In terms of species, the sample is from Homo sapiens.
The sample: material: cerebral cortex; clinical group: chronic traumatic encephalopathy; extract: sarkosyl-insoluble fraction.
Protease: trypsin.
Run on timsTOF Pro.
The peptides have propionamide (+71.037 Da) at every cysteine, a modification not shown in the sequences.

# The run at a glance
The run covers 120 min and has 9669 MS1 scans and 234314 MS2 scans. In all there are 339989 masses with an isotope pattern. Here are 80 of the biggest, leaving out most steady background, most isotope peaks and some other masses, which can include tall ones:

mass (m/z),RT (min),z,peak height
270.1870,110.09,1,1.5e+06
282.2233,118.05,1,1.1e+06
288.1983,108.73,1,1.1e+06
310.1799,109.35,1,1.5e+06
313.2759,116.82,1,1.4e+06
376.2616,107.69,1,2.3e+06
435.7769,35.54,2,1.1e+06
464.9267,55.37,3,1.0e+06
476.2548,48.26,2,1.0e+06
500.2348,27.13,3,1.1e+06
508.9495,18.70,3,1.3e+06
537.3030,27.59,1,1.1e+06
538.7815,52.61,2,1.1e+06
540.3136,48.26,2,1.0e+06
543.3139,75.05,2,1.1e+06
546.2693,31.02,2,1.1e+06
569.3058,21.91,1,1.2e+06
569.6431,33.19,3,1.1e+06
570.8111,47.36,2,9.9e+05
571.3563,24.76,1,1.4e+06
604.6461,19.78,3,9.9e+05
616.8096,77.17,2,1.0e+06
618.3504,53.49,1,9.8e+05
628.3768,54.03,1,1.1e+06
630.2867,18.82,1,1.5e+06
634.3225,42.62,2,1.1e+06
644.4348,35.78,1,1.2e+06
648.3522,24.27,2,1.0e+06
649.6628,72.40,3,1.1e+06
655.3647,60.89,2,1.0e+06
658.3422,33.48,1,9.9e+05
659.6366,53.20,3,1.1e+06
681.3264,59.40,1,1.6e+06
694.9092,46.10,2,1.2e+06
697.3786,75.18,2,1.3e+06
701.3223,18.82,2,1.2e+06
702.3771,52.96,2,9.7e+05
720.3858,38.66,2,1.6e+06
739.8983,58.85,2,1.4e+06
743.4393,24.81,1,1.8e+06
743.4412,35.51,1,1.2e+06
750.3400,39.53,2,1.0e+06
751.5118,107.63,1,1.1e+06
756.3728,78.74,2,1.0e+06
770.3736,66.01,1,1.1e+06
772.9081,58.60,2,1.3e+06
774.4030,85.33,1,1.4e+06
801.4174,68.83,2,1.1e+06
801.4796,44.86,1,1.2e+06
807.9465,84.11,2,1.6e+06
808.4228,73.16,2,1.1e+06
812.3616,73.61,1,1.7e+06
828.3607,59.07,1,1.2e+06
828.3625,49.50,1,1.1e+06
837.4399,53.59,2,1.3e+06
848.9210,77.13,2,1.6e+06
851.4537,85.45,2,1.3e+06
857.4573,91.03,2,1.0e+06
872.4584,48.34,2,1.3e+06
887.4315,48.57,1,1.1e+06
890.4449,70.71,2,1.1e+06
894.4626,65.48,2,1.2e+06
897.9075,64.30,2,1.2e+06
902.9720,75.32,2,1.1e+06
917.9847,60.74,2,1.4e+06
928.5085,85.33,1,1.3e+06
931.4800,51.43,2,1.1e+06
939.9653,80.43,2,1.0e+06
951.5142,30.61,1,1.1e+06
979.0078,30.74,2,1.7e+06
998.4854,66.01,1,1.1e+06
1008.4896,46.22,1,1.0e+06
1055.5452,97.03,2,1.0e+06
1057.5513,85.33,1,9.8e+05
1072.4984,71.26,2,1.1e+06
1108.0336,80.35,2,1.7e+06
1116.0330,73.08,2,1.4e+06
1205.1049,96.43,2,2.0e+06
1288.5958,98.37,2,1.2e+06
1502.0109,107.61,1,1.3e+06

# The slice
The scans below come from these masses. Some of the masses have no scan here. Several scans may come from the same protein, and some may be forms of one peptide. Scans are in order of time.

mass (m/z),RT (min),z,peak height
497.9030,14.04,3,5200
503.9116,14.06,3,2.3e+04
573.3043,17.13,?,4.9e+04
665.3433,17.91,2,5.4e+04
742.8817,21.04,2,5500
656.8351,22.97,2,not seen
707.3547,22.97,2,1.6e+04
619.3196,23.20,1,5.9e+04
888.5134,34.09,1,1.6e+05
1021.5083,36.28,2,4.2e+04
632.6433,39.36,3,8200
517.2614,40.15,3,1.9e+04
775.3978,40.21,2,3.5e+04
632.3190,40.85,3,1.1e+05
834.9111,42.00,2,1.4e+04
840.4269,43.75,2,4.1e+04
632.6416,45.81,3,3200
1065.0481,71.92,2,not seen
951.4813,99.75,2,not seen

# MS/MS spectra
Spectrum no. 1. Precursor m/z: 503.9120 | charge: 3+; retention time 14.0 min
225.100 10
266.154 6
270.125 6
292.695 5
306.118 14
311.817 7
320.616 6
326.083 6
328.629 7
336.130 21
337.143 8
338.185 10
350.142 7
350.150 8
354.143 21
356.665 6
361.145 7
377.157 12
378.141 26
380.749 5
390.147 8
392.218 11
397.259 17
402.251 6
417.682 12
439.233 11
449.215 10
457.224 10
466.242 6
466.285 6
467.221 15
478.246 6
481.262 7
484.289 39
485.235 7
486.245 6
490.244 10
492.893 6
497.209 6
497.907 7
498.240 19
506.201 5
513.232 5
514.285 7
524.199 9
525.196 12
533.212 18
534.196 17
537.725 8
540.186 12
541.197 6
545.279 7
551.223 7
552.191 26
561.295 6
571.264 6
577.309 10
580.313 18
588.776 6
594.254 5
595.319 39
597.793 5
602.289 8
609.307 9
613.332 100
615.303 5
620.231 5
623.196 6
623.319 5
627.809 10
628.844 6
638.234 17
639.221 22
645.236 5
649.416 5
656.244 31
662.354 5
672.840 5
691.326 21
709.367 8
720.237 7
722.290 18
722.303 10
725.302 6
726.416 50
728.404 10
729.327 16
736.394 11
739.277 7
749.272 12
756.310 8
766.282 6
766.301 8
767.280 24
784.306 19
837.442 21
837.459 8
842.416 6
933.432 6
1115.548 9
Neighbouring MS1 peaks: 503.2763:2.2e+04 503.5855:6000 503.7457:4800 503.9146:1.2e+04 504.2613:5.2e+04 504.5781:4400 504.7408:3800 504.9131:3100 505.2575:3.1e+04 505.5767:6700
Best match: QEHCSQLESHLK (prob. 99%)
Ion assignments:
613.332 → y5
726.416 → y6
484.289 → y4
595.319 → y5-18
656.244 → b5
552.191 → b4-17
378.141 → b3-17
767.280 → b6-17
639.221 → b5-17
691.326 → y11^2
837.442 → y7-17
354.143 → int. ESH
336.130 → int. ESH-18
498.240 → precursor-17^3
784.306 → b6
397.259 → y3
638.234 → b5-18
377.157 → b3-18
338.185 → int. SHL
225.100 → int. SH
1115.548 → y9
390.147 → int. CSQ
756.310 → a6
766.301 → b6-18
497.907 → precursor-18^3
328.629 → b5^2
466.285 → y4-18

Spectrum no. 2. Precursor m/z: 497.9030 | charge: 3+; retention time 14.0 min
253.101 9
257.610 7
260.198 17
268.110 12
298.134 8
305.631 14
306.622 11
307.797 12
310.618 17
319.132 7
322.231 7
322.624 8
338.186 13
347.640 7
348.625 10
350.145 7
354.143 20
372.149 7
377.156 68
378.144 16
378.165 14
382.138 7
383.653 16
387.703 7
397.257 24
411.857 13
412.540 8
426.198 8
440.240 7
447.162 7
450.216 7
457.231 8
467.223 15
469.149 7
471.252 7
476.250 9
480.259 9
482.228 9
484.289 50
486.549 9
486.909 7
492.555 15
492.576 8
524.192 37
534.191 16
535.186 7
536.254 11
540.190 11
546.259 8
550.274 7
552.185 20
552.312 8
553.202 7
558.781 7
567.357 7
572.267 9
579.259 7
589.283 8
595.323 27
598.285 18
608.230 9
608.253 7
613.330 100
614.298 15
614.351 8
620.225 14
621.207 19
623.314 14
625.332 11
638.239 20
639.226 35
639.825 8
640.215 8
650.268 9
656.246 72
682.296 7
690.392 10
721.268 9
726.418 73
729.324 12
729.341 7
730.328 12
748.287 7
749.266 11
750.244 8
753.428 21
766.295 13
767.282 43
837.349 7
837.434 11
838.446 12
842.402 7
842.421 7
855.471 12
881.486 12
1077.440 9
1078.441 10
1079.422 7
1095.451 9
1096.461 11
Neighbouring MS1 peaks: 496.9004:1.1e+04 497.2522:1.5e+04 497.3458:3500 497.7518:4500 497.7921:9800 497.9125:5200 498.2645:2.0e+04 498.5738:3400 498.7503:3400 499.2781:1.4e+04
Compared with scan 1, the neutral mass is about 18.03 Da lighter. Shared peaks include scan 1's y3, y4, y5 and y6. Moved by the same mass: scan 1's b6 to 766.295.
Best match: QEHCS[Dehydrated]QLESHLK (prob. 80%); QE[Dehydrated]HCSQLESHLK (prob. 5%)
Ion assignments, assuming the first:
613.330 → y5
726.418 → y6
377.156 → b3-18
484.289 → y4
595.323 → y5-18
397.257 → y3
638.239 → b5
354.143 → int. ESH
552.185 → b4-17
621.207 → b5-17
310.618 → b5-18^2
260.198 → y2
383.653 → b6^2
378.144 → b3-17
467.223 → int. LESH
620.225 → b5-18
338.186 → int. SHL
766.295 → b6
1096.461 → b9 M+1
749.266 → b6-17
1078.441 → b9-17
1095.451 → b9
1077.440 → b9-18
748.287 → b6-18
608.253 → b10-17^2

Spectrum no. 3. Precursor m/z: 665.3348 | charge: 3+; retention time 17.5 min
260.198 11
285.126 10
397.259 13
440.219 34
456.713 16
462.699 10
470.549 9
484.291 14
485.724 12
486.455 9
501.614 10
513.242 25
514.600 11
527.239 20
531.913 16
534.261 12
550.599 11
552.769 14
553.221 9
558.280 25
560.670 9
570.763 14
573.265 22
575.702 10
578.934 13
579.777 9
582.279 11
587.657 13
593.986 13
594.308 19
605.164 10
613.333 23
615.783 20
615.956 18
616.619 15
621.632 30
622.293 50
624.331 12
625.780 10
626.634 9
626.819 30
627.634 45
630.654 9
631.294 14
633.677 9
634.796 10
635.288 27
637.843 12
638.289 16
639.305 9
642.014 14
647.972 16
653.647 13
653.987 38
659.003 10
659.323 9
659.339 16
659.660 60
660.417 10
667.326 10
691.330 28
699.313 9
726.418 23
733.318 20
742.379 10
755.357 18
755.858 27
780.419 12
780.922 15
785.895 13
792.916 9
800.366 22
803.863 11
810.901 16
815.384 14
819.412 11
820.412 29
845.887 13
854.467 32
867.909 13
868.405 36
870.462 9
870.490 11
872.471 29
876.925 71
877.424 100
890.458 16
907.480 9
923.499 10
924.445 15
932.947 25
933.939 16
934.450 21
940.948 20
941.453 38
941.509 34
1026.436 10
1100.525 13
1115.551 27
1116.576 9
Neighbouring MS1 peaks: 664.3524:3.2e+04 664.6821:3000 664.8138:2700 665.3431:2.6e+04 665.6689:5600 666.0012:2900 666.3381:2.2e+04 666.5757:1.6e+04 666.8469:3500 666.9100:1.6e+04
Relative to scan 1, this peptide measures about 484.27 Da heavier. The peaks in common include that scan's y3, y4, y6 and y9. Moved by the same mass, divided by the ion's charge: scan 1's b5^2 to 570.763 (b9^2 here).
Best match: LQDKQEHCSQLESHLK (prob. 99%)
Ion assignments:
877.424 → y14^2 M+1
876.925 → y14^2
659.660 → precursor-17^3
627.634 → y15^3
941.453 → y15^2 M+1
868.405 → y14-17^2
941.509 → y8
440.219 → b7^2
854.467 → y7
626.819 → y10^2
691.330 → b11^2
1115.551 → y9
755.858 → b12^2
558.280 → y9^2
613.333 → b5
726.418 → y6
940.948 → y15^2
527.239 → b8^2
755.357 → y12^2
810.901 → y13-17^2
924.445 → b15^2
484.291 → y4
570.763 → b9^2
867.909 → b14^2
397.259 → y3
260.198 → y2
819.412 → y13^2
923.499 → y8-18
742.379 → b6
634.796 → b10^2
625.780 → b10-18^2
659.323 → precursor-18^3

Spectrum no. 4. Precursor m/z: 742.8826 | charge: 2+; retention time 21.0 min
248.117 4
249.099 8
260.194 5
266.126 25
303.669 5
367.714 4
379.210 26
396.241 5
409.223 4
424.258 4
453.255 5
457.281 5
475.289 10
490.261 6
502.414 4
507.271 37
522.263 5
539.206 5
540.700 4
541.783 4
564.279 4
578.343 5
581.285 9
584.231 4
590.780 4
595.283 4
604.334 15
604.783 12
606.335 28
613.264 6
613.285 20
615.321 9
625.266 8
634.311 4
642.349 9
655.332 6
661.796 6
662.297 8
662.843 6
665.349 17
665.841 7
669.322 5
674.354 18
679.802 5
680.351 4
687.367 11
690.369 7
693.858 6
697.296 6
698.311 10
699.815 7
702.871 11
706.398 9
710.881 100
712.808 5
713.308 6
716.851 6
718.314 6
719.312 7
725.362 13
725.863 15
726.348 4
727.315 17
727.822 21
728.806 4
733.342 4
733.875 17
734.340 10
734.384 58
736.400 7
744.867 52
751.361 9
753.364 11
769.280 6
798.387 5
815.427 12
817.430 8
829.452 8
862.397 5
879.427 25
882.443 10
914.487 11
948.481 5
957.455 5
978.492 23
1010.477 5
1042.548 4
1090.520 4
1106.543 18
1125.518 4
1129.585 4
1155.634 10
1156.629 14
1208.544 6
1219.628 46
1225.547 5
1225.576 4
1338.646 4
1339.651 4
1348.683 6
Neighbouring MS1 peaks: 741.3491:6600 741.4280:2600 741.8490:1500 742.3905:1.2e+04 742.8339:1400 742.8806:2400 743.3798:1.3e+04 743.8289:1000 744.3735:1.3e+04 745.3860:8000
Best match: HQLQVQM[Oxidation]ENTLK (prob. 99%)
Ion assignments:
710.881 → precursor-64^2
734.384 → b6
1219.628 → y10
507.271 → b4
606.335 → b5
379.210 → b3
266.126 → b2
879.427 → y7
978.492 → y8
613.285 → b10^2
674.354 → y11^2
1106.543 → y9
733.875 → precursor-18^2
665.349 → y11-18^2
604.334 → y5
604.783 → b10-17^2
815.427 → y7-64
687.367 → y6-64
475.289 → y4
1155.634 → y10-64
734.340 → y6-17
751.361 → y6
642.349 → y11-64^2
706.398 → a6
817.430 → b7-64
249.099 → b2-17
665.841 → y11-17^2
1208.544 → b10-17
862.397 → y7-17
1010.477 → b8
578.343 → a5
260.194 → y2
457.281 → y4-18
248.117 → b2-18
1225.576 → b10
1042.548 → y9-64
1339.651 → b11 M+1
1338.646 → b11
733.342 → y6-18

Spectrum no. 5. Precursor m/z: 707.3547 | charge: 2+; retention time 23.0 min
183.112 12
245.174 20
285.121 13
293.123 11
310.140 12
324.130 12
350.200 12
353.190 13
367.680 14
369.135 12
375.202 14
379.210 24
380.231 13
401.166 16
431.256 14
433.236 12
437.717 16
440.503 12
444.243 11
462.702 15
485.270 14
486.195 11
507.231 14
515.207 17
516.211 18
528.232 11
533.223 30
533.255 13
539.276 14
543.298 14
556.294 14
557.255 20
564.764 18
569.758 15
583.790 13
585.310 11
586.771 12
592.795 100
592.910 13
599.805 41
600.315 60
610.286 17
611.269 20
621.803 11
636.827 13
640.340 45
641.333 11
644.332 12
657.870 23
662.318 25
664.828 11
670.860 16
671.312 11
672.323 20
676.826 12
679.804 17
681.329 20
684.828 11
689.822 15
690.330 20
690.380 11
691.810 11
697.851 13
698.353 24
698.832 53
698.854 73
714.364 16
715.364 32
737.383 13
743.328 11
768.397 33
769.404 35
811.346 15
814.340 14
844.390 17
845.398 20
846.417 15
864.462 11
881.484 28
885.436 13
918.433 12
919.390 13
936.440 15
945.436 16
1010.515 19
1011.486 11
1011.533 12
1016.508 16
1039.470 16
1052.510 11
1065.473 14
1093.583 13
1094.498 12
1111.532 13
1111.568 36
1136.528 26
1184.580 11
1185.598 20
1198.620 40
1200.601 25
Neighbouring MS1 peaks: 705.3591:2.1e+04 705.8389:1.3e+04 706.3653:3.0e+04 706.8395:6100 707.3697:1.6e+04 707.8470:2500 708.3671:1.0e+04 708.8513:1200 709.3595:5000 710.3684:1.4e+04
Best match: TNSTELQHQLDK (prob. 99%)
Ion assignments:
698.832 → precursor-17^2
640.340 → y5
599.805 → y10^2
1198.620 → y10
1111.568 → y9
768.397 → y6
533.223 → b5
881.484 → y7
698.353 → precursor-18^2
379.210 → int. LQH
1010.515 → y8
515.207 → b5-18
1039.470 → b9
485.270 → y4-18
556.294 → y9^2
285.121 → b3-18
1093.583 → y9-18
864.462 → y7-17
1011.486 → a9

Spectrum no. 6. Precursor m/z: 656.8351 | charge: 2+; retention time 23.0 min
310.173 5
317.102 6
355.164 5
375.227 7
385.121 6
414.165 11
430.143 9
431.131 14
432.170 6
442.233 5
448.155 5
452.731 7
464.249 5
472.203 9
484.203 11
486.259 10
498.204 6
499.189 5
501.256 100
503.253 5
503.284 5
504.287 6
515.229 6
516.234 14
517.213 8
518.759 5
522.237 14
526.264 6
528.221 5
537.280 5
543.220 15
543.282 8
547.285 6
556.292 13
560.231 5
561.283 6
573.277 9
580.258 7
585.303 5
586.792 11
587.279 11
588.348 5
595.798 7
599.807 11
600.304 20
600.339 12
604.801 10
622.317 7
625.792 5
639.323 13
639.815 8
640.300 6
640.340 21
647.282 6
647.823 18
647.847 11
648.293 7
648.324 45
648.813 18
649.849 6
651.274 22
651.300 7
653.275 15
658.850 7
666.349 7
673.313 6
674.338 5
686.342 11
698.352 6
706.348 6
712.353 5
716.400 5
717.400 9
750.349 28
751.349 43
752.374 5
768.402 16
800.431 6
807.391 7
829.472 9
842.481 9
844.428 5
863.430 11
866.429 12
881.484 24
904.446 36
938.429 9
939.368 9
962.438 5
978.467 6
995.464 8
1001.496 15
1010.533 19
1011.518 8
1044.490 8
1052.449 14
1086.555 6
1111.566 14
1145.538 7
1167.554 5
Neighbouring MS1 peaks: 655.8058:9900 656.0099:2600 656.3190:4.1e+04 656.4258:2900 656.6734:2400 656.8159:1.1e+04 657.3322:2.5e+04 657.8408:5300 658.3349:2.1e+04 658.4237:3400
Compared with scan 5, this peptide measures about 101.04 Da lighter. The peaks in common include scan 5's y5, y6, y7, y8, y9, y9^2 and y10^2. Shifted by that mass: scan 5's b9 to 938.429 (b8 here).
Best match: NSTELQHQLDK (prob. 99%)
Ion assignments:
648.324 → precursor-17^2
881.484 → y7
640.340 → y5
1010.533 → y8
647.823 → precursor-18^2
768.402 → y6
1111.566 → y9
556.292 → y9^2
414.165 → b4-18
599.807 → y10^2
486.259 → y4-17
938.429 → b8
375.227 → y3
673.313 → b6
526.264 → b9^2
547.285 → y9-18^2
432.170 → b4
528.221 → b5-17
503.284 → y4

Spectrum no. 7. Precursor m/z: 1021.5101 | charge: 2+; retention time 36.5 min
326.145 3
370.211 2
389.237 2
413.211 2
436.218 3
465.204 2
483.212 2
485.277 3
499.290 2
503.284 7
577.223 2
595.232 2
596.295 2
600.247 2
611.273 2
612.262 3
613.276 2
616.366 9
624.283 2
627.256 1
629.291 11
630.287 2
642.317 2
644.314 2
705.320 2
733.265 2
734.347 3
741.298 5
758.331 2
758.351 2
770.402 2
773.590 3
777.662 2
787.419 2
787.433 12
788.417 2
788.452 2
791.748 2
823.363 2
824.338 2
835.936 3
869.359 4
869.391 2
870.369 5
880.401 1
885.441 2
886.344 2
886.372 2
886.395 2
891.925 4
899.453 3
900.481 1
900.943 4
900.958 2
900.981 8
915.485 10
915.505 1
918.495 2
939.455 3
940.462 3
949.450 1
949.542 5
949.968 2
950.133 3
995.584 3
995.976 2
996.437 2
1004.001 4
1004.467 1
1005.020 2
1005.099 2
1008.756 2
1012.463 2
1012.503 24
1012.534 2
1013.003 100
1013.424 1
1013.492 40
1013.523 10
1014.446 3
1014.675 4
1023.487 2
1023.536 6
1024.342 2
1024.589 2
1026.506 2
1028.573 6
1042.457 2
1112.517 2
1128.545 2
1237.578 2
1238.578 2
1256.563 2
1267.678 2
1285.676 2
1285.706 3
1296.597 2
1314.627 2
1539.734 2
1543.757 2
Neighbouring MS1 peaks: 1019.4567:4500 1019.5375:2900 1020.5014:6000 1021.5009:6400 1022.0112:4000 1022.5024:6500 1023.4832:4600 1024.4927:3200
Best match: QNEKEEQQLQGNINELK (prob. 99%)
Ion assignments:
1013.003 → precursor-17^2
1012.503 → precursor-18^2
787.433 → y7
629.291 → b5
915.485 → y8
616.366 → y5
503.284 → y4
1028.573 → y9
741.298 → b6-17
869.359 → b7-17
891.925 → b15^2
612.262 → b5-17
835.936 → y14^2
485.277 → y4-18
939.455 → b16-18^2
1014.446 → b8
758.331 → b6
1238.578 → b10-17
886.395 → b7
389.237 → y3
770.402 → y7-17
611.273 → b5-18
413.211 → int. LQGN
705.320 → b12-17^2
370.211 → int. QQL
996.437 → b8-18
483.212 → b4-17
1237.578 → b10-18
1267.678 → y11-17
1539.734 → b13

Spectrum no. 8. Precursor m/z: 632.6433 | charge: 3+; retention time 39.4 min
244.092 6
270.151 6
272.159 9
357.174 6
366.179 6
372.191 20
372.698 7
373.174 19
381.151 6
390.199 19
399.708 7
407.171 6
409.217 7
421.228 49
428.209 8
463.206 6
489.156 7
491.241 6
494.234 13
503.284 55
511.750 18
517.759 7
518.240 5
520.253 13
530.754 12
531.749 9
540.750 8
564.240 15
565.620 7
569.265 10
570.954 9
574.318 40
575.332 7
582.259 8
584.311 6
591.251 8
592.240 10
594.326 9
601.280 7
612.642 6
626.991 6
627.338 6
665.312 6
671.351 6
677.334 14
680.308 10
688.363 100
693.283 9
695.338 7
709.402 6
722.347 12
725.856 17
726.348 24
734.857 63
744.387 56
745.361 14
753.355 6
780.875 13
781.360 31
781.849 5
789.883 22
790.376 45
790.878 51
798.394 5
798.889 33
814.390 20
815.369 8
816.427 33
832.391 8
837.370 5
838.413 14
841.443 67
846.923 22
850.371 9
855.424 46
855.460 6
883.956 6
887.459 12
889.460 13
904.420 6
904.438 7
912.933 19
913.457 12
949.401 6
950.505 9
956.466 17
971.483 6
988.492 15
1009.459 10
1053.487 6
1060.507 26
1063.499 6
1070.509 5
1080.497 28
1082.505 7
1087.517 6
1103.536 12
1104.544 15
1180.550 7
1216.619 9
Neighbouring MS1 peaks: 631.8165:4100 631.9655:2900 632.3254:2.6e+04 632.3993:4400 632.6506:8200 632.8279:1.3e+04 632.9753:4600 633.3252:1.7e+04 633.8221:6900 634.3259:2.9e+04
Best match: ADLQN[Deamidated]HLDTAQNALQDK (prob. 95%)
Ion assignments:
688.363 → y6
734.857 → y13^2
503.284 → y4
790.878 → y14-17^2 M+1
855.424 → y15^2
790.376 → y14-17^2
574.318 → y5
816.427 → y7
798.889 → y14^2
1080.497 → b10
726.348 → y13-17^2
846.923 → y15-17^2
789.883 → y14-18^2
372.191 → y3-18
373.174 → y3-17
912.933 → y16^2
390.199 → y3
725.856 → y13-18^2
988.492 → y9
1104.544 → y10 M+1
745.361 → b14-17^2
677.334 → y12^2
494.234 → int. LQN[Deamidated]H
887.459 → y8
1103.536 → y10
680.308 → b6
1009.459 → b9
531.749 → b10-18^2
272.159 → a3
1216.619 → y11
540.750 → b10^2
428.209 → b4
399.708 → y7-18^2
366.179 → int. N[Deamidated]HL
381.151 → int. QN[Deamidated]H
971.483 → y9-17
244.092 → int. QN[Deamidated]
904.420 → y16-17^2

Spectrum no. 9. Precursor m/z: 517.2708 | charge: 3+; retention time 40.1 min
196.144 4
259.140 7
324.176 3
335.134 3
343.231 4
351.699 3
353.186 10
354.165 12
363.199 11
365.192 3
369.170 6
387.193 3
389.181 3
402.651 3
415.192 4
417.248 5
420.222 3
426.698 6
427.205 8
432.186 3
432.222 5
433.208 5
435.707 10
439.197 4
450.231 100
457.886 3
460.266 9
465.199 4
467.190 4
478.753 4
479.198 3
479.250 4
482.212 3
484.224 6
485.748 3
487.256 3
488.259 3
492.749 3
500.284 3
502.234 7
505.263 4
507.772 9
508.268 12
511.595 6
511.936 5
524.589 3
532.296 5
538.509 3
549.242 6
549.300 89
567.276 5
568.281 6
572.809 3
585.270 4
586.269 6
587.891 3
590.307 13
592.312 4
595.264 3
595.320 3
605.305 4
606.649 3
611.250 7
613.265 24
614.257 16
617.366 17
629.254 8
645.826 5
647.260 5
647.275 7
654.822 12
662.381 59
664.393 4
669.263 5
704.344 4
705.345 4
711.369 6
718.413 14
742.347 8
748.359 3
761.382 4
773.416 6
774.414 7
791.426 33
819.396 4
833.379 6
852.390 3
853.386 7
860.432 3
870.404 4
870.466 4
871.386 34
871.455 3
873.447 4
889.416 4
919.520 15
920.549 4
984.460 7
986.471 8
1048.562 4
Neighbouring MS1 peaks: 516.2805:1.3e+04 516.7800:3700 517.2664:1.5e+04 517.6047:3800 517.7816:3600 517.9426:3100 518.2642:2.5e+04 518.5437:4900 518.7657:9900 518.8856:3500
Best match: QLEMEKEIVSSTR (prob. 99%)
Ion assignments:
450.231 → y4
549.300 → y5
662.381 → y6
871.386 → b7-17
791.426 → y7
613.265 → b5-18
919.520 → y8
590.307 → y10^2
354.165 → b3-17
654.822 → y11^2
363.199 → y3
353.186 → b3-18
435.707 → b7-18^2
460.266 → y8^2
742.347 → b6-17
502.234 → b4
259.140 → y2-17
984.460 → b8-17
711.369 → y12^2
484.224 → b4-18
773.416 → y7-18
511.595 → precursor-17^3
645.826 → y11-18^2
432.222 → y4-18
433.208 → y4-17
870.404 → b7-18
1048.562 → y9

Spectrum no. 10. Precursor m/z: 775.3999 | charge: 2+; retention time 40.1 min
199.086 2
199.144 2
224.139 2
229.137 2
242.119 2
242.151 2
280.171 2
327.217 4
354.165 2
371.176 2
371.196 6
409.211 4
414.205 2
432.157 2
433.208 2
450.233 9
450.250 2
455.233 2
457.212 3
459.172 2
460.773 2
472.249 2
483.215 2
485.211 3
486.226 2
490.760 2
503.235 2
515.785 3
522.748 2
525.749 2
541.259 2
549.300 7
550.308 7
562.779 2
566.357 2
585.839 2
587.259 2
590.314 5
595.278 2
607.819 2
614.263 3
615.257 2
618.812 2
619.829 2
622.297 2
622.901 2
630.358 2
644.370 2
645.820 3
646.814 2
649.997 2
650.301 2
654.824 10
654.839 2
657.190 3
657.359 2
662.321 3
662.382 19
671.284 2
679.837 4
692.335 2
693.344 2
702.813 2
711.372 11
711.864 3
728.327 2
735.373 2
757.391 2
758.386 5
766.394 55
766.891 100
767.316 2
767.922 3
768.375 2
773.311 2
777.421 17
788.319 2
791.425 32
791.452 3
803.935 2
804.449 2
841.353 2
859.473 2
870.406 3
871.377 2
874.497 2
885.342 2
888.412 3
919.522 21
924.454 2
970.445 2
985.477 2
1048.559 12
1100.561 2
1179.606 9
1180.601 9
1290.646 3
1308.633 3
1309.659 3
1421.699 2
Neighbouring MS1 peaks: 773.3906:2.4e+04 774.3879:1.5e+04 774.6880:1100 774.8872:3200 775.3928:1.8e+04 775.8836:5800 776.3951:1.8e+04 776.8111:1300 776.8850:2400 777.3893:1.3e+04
Same neutral mass as scan 9, in a different charge state and at about the same time. Shared peaks include scan 9's y5, y6, y7, y8, y9, y10^2, y11^2 and y12^2.
Best match: QLEMEKEIVSSTR (prob. 99%)
Ion assignments:
766.891 → precursor-17^2
766.394 → precursor-18^2
791.425 → y7
919.522 → y8
662.382 → y6
1048.559 → y9
711.372 → y12^2
654.824 → y11^2
1179.606 → y10
1180.601 → y10 M+1
450.233 → y4
549.300 → y5
371.196 → b3
590.314 → y10^2
679.837 → b12-17^2
645.820 → y11-18^2
485.211 → b4-17
515.785 → y9-18^2
888.412 → b7
1290.646 → y11-18
1308.633 → y11
870.406 → b7-18
354.165 → b3-17
644.370 → y6-18
433.208 → y4-17
1100.561 → b9
871.377 → b7-17
242.151 → b2
224.139 → b2-18

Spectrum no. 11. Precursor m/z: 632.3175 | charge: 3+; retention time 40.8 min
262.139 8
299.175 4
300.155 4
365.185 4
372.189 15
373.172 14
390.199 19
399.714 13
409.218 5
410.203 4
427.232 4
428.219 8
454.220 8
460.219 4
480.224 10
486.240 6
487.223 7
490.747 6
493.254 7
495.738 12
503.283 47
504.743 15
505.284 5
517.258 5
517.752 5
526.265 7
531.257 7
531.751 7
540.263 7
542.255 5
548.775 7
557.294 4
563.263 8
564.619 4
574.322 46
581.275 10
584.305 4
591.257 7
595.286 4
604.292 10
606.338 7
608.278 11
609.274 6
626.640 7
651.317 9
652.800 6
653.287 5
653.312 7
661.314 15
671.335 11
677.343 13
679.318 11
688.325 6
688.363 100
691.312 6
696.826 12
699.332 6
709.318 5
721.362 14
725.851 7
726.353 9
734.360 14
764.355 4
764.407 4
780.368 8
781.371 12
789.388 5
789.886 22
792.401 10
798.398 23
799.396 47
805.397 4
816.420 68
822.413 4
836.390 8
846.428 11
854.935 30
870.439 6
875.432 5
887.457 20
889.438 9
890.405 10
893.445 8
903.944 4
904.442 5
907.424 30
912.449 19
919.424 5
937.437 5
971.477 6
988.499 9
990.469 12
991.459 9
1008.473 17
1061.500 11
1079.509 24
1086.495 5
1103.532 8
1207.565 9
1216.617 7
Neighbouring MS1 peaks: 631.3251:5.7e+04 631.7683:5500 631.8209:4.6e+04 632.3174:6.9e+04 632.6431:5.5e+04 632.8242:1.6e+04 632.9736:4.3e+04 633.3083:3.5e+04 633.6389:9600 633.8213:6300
Compared with scan 8, this peptide measures about 0.98 Da lighter. Recurring here: that scan's y5, y6, y7, y8, y9, y10, y11 and y12^2. Moved by the same mass, divided by the ion's charge: scan 8's b6 to 679.318, b9 to 1008.473, b10 to 1079.509, b10^2 to 540.263, y13^2 to 734.360.
Best match: ADLQNHLDTAQNALQDK (prob. 99%)
Ion assignments:
688.363 → y6
816.420 → y7
799.396 → y7-17
503.283 → y4
574.322 → y5
907.424 → b8
854.935 → y15^2
1079.509 → b10
798.398 → y14^2
789.886 → y14-17^2
887.457 → y8
912.449 → y16^2
390.199 → y3
1008.473 → b9
372.189 → y3-18
661.314 → b12^2
504.743 → b9^2
734.360 → y13^2
373.172 → y3-17
677.343 → y12^2
399.714 → y7-18^2
696.826 → b13^2
495.738 → b9-18^2
990.469 → b9-18
679.318 → b6
846.428 → y15-17^2
1061.500 → b10-18
671.335 → y6-17
604.292 → b11^2
890.405 → b8-17
792.401 → b7
480.224 → int. NHLD
726.353 → y13-17^2 M+1
991.459 → b9-17
988.499 → y9
651.317 → a6
1207.565 → b11
428.219 → b4
454.220 → b8^2
262.139 → y2
1103.532 → y10
531.257 → b10-18^2
493.254 → int. LQNH
626.640 → precursor-17^3
540.263 → b10^2
725.851 → y13-17^2
1216.617 → y11
531.751 → b10-17^2
486.240 → y9-17^2
652.800 → b12-17^2
971.477 → y9-17
688.325 → b13-17^2
870.439 → y8-17
904.442 → y16-17^2 M+1
789.388 → y14-18^2
1086.495 → y10-17
542.255 → b5
764.407 → a7
300.155 → b3
557.294 → y5-17
427.232 → int. QNAL
903.944 → y16-17^2
410.203 → b4-18
595.286 → b11-18^2

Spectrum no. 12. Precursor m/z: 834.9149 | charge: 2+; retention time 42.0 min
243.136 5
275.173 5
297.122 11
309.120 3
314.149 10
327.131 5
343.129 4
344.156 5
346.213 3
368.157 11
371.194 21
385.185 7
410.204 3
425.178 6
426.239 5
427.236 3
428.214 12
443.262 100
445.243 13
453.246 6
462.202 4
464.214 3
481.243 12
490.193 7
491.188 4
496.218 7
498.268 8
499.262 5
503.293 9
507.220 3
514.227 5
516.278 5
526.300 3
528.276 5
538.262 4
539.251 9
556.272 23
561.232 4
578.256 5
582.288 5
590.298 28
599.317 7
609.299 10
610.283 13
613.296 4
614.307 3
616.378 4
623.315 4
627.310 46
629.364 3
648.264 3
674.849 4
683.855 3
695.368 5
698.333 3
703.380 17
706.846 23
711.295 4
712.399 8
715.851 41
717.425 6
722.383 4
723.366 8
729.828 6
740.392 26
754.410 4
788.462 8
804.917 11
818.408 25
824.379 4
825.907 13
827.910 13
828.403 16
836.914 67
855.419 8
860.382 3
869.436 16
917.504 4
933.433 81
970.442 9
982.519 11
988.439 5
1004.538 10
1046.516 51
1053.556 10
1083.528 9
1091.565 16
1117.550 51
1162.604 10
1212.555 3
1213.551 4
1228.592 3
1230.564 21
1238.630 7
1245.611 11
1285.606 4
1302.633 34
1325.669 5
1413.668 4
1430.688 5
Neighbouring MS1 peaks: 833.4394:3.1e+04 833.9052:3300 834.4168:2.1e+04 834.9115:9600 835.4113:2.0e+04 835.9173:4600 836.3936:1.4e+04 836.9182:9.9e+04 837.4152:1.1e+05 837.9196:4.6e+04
Best match: QSQYASSEATISQLR (prob. 90%)
Ion assignments:
1091.565 → y10
825.907 → precursor-18^2
1162.604 → y11
1004.538 → y9
503.293 → y4
788.462 → y7
490.193 → b4-17
717.425 → y6
1325.669 → y12
578.256 → b5
344.156 → b3
327.131 → b3-17
561.232 → b5-17
917.504 → y8
616.378 → y5
507.220 → b4
648.264 → b6-17

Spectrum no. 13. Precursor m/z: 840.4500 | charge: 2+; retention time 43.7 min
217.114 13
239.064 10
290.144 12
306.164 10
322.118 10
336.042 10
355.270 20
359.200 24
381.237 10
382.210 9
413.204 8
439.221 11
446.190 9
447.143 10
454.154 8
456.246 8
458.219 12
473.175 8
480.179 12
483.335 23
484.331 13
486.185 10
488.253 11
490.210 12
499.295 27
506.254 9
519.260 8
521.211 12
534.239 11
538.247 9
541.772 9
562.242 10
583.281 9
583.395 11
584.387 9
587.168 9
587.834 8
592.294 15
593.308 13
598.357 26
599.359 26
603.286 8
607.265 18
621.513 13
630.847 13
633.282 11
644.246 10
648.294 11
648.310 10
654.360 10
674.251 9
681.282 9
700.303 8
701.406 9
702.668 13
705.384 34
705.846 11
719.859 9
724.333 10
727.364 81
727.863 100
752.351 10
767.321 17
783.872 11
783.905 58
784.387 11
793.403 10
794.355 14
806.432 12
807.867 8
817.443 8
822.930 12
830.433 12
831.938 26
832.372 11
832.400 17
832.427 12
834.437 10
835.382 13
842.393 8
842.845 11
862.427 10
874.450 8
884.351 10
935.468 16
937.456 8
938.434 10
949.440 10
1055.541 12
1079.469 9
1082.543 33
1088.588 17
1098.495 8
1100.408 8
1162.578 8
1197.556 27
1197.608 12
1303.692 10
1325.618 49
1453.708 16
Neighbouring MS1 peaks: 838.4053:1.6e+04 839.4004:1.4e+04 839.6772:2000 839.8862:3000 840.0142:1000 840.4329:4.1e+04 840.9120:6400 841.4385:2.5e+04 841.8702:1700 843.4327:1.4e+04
Best match: ILKQDFETLSQETK (prob. 99%)
Ion assignments:
727.863 → y12^2 M+1
727.364 → y12^2
783.905 → y13^2
1325.618 → y11
705.384 → y6
1082.543 → y9
1197.556 → y10
831.938 → precursor-17^2
598.357 → b5
483.335 → b4
355.270 → b3
1088.588 → b9
1453.708 → y12
935.468 → y8
592.294 → y5
806.432 → y7
488.253 → b8^2
1303.692 → b11
541.772 → y9^2
446.190 → int. SQET
874.450 → b7
519.260 → int. KQDF

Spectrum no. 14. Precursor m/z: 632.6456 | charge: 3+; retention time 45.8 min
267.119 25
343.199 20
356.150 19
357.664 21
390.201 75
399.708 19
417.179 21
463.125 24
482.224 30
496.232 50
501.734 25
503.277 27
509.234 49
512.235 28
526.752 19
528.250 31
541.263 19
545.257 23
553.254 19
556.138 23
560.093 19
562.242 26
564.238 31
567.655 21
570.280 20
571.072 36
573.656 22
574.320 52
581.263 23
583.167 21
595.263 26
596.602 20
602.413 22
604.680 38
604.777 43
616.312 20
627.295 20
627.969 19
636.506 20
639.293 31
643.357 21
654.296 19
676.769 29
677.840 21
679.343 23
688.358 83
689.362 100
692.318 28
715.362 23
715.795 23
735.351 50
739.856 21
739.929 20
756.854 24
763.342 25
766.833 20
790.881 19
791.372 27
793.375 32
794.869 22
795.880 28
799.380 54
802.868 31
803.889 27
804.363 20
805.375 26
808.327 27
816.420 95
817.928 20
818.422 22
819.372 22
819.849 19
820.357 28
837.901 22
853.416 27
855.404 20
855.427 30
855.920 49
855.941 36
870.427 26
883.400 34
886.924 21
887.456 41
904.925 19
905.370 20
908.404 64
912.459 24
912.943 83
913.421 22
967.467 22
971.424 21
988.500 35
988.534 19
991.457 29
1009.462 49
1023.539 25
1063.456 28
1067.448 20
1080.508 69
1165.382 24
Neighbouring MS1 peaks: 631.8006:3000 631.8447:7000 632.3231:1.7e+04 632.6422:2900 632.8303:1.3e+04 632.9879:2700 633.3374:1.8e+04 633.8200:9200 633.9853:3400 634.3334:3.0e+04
Same precursor as scan 8, but 6 min later. Shared peaks include scan 8's y4, y5, y6, y7, y8, y9, y15^2 and y16^2.
Best match: ADLQN[Deamidated]HLDTAQNALQDK (prob. 80%); ADLQ[Deamidated]NHLDTAQNALQDK (prob. 15%)
Ion assignments, assuming the first:
816.420 → y7
688.358 → y6
912.943 → y16^2
390.201 → y3
1080.508 → b10
908.404 → b8
799.380 → y7-17
574.320 → y5
496.232 → b9-18^2
1009.462 → b9
604.777 → b11^2
887.456 → y8
988.500 → y9
793.375 → b7
855.427 → y15^2
991.457 → b9-18
1063.456 → b10-17
503.277 → y4
870.427 → y8-17
399.708 → y7-18^2

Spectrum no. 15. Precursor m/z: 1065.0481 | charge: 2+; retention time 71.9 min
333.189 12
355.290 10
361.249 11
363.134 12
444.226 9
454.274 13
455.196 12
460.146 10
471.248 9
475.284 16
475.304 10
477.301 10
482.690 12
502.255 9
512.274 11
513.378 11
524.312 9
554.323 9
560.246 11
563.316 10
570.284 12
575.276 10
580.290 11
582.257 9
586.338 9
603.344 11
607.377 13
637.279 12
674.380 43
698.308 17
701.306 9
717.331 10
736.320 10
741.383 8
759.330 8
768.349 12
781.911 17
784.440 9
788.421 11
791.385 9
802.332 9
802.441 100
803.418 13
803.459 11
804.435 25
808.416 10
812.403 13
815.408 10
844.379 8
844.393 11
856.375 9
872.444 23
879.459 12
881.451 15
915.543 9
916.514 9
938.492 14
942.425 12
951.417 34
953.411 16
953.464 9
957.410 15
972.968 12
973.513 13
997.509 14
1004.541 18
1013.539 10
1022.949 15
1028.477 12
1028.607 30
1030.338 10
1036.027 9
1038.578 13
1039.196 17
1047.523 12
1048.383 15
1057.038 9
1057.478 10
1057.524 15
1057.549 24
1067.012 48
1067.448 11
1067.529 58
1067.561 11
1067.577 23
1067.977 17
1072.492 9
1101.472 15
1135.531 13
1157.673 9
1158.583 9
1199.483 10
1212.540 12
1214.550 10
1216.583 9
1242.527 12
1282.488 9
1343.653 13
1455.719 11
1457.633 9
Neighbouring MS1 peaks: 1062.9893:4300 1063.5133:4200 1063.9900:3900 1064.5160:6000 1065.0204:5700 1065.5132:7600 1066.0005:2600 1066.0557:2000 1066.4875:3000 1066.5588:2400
Best match: [Formyl]-LELNSMQEQLIQAQNTLK (prob. 30%)
Ion assignments:
802.441 → y7
674.380 → y6
1028.607 → y9
698.308 → b6-18
475.284 → y4
1101.472 → b9
1455.719 → b12
603.344 → y5
844.393 → b7
361.249 → y3
1214.550 → b10
784.440 → y7-18
915.543 → y8

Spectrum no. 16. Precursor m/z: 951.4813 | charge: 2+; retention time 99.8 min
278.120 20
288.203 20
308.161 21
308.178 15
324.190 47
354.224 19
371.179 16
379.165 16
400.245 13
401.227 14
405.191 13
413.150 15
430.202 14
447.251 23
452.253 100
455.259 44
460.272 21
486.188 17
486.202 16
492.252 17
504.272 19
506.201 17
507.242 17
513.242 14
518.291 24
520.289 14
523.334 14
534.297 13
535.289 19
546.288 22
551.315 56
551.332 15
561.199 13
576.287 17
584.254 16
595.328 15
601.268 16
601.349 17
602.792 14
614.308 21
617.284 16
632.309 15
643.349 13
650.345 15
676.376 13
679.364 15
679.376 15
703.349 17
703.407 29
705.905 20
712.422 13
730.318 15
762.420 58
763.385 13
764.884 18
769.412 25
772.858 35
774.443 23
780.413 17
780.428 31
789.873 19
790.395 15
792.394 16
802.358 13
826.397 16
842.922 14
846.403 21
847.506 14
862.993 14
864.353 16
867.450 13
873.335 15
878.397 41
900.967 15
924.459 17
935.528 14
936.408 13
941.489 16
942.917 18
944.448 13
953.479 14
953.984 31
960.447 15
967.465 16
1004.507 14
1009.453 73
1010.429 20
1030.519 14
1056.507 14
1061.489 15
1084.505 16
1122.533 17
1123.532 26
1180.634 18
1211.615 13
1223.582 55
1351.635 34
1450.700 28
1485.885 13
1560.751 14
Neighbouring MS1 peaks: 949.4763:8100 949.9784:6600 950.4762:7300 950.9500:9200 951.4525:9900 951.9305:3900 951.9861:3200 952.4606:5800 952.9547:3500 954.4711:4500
Best match: [Glu->pyro-Glu]-ELVQVQTLMDNMTLER (prob. 75%)
Ion assignments:
452.253 → b4
1009.453 → y8
762.420 → b7-18
551.315 → b5
1223.582 → y10
324.190 → b3
455.259 → int. VQVQ
878.397 → y7
1351.635 → y11
780.428 → b7
1450.700 → y12
518.291 → y4
789.873 → y13^2
1122.533 → y9
632.309 → y5-17
679.376 → b6
1560.751 → y13-18
534.297 → b5-17
763.385 → y6

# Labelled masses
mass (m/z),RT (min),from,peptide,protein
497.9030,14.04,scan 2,QEHCS[Dehydrated]QLESHLK (site uncertain),EEA1
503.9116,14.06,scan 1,QEHCSQLESHLK,EEA1
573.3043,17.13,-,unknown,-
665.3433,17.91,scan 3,LQDKQEHCSQLESHLK,EEA1
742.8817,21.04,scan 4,HQLQVQM[Oxidation]ENTLK,EEA1
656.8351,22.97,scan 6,NSTELQHQLDK,EEA1
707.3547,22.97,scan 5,TNSTELQHQLDK,EEA1
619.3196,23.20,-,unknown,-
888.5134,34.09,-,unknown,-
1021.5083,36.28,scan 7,QNEKEEQQLQGNINELK,EEA1
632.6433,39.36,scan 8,ADLQN[Deamidated]HLDTAQNALQDK,EEA1
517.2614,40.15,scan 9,QLEMEKEIVSSTR,EEA1
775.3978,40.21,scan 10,QLEMEKEIVSSTR,EEA1
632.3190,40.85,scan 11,ADLQNHLDTAQNALQDK,EEA1
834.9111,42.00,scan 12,QSQYASSEATISQLR,EEA1
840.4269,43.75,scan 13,ILKQDFETLSQETK,EEA1
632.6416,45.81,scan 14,ADLQN[Deamidated]HLDTAQNALQDK (site uncertain),EEA1
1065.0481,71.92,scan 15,[Formyl]-LELNSMQEQLIQAQNTLK (only a guess),"EEA1, if the peptide is right"
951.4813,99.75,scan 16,[Glu->pyro-Glu]-ELVQVQTLMDNMTLER (uncertain),"EEA1, if the peptide is right"

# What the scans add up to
- Scans 1, 2, 3, 4, 5, 6, 7, 8, 9, 10, 11, 12, 13 and 14: 10 peptides of Early endosome antigen 1 (EEA1, Q15075). These scans cover residues 259-273, 474-485, 663-679, 697-712, 773-785, 811-824, 899-910 and 949-965 of its 1411 residues. Scans 15 and 16 may belong here too.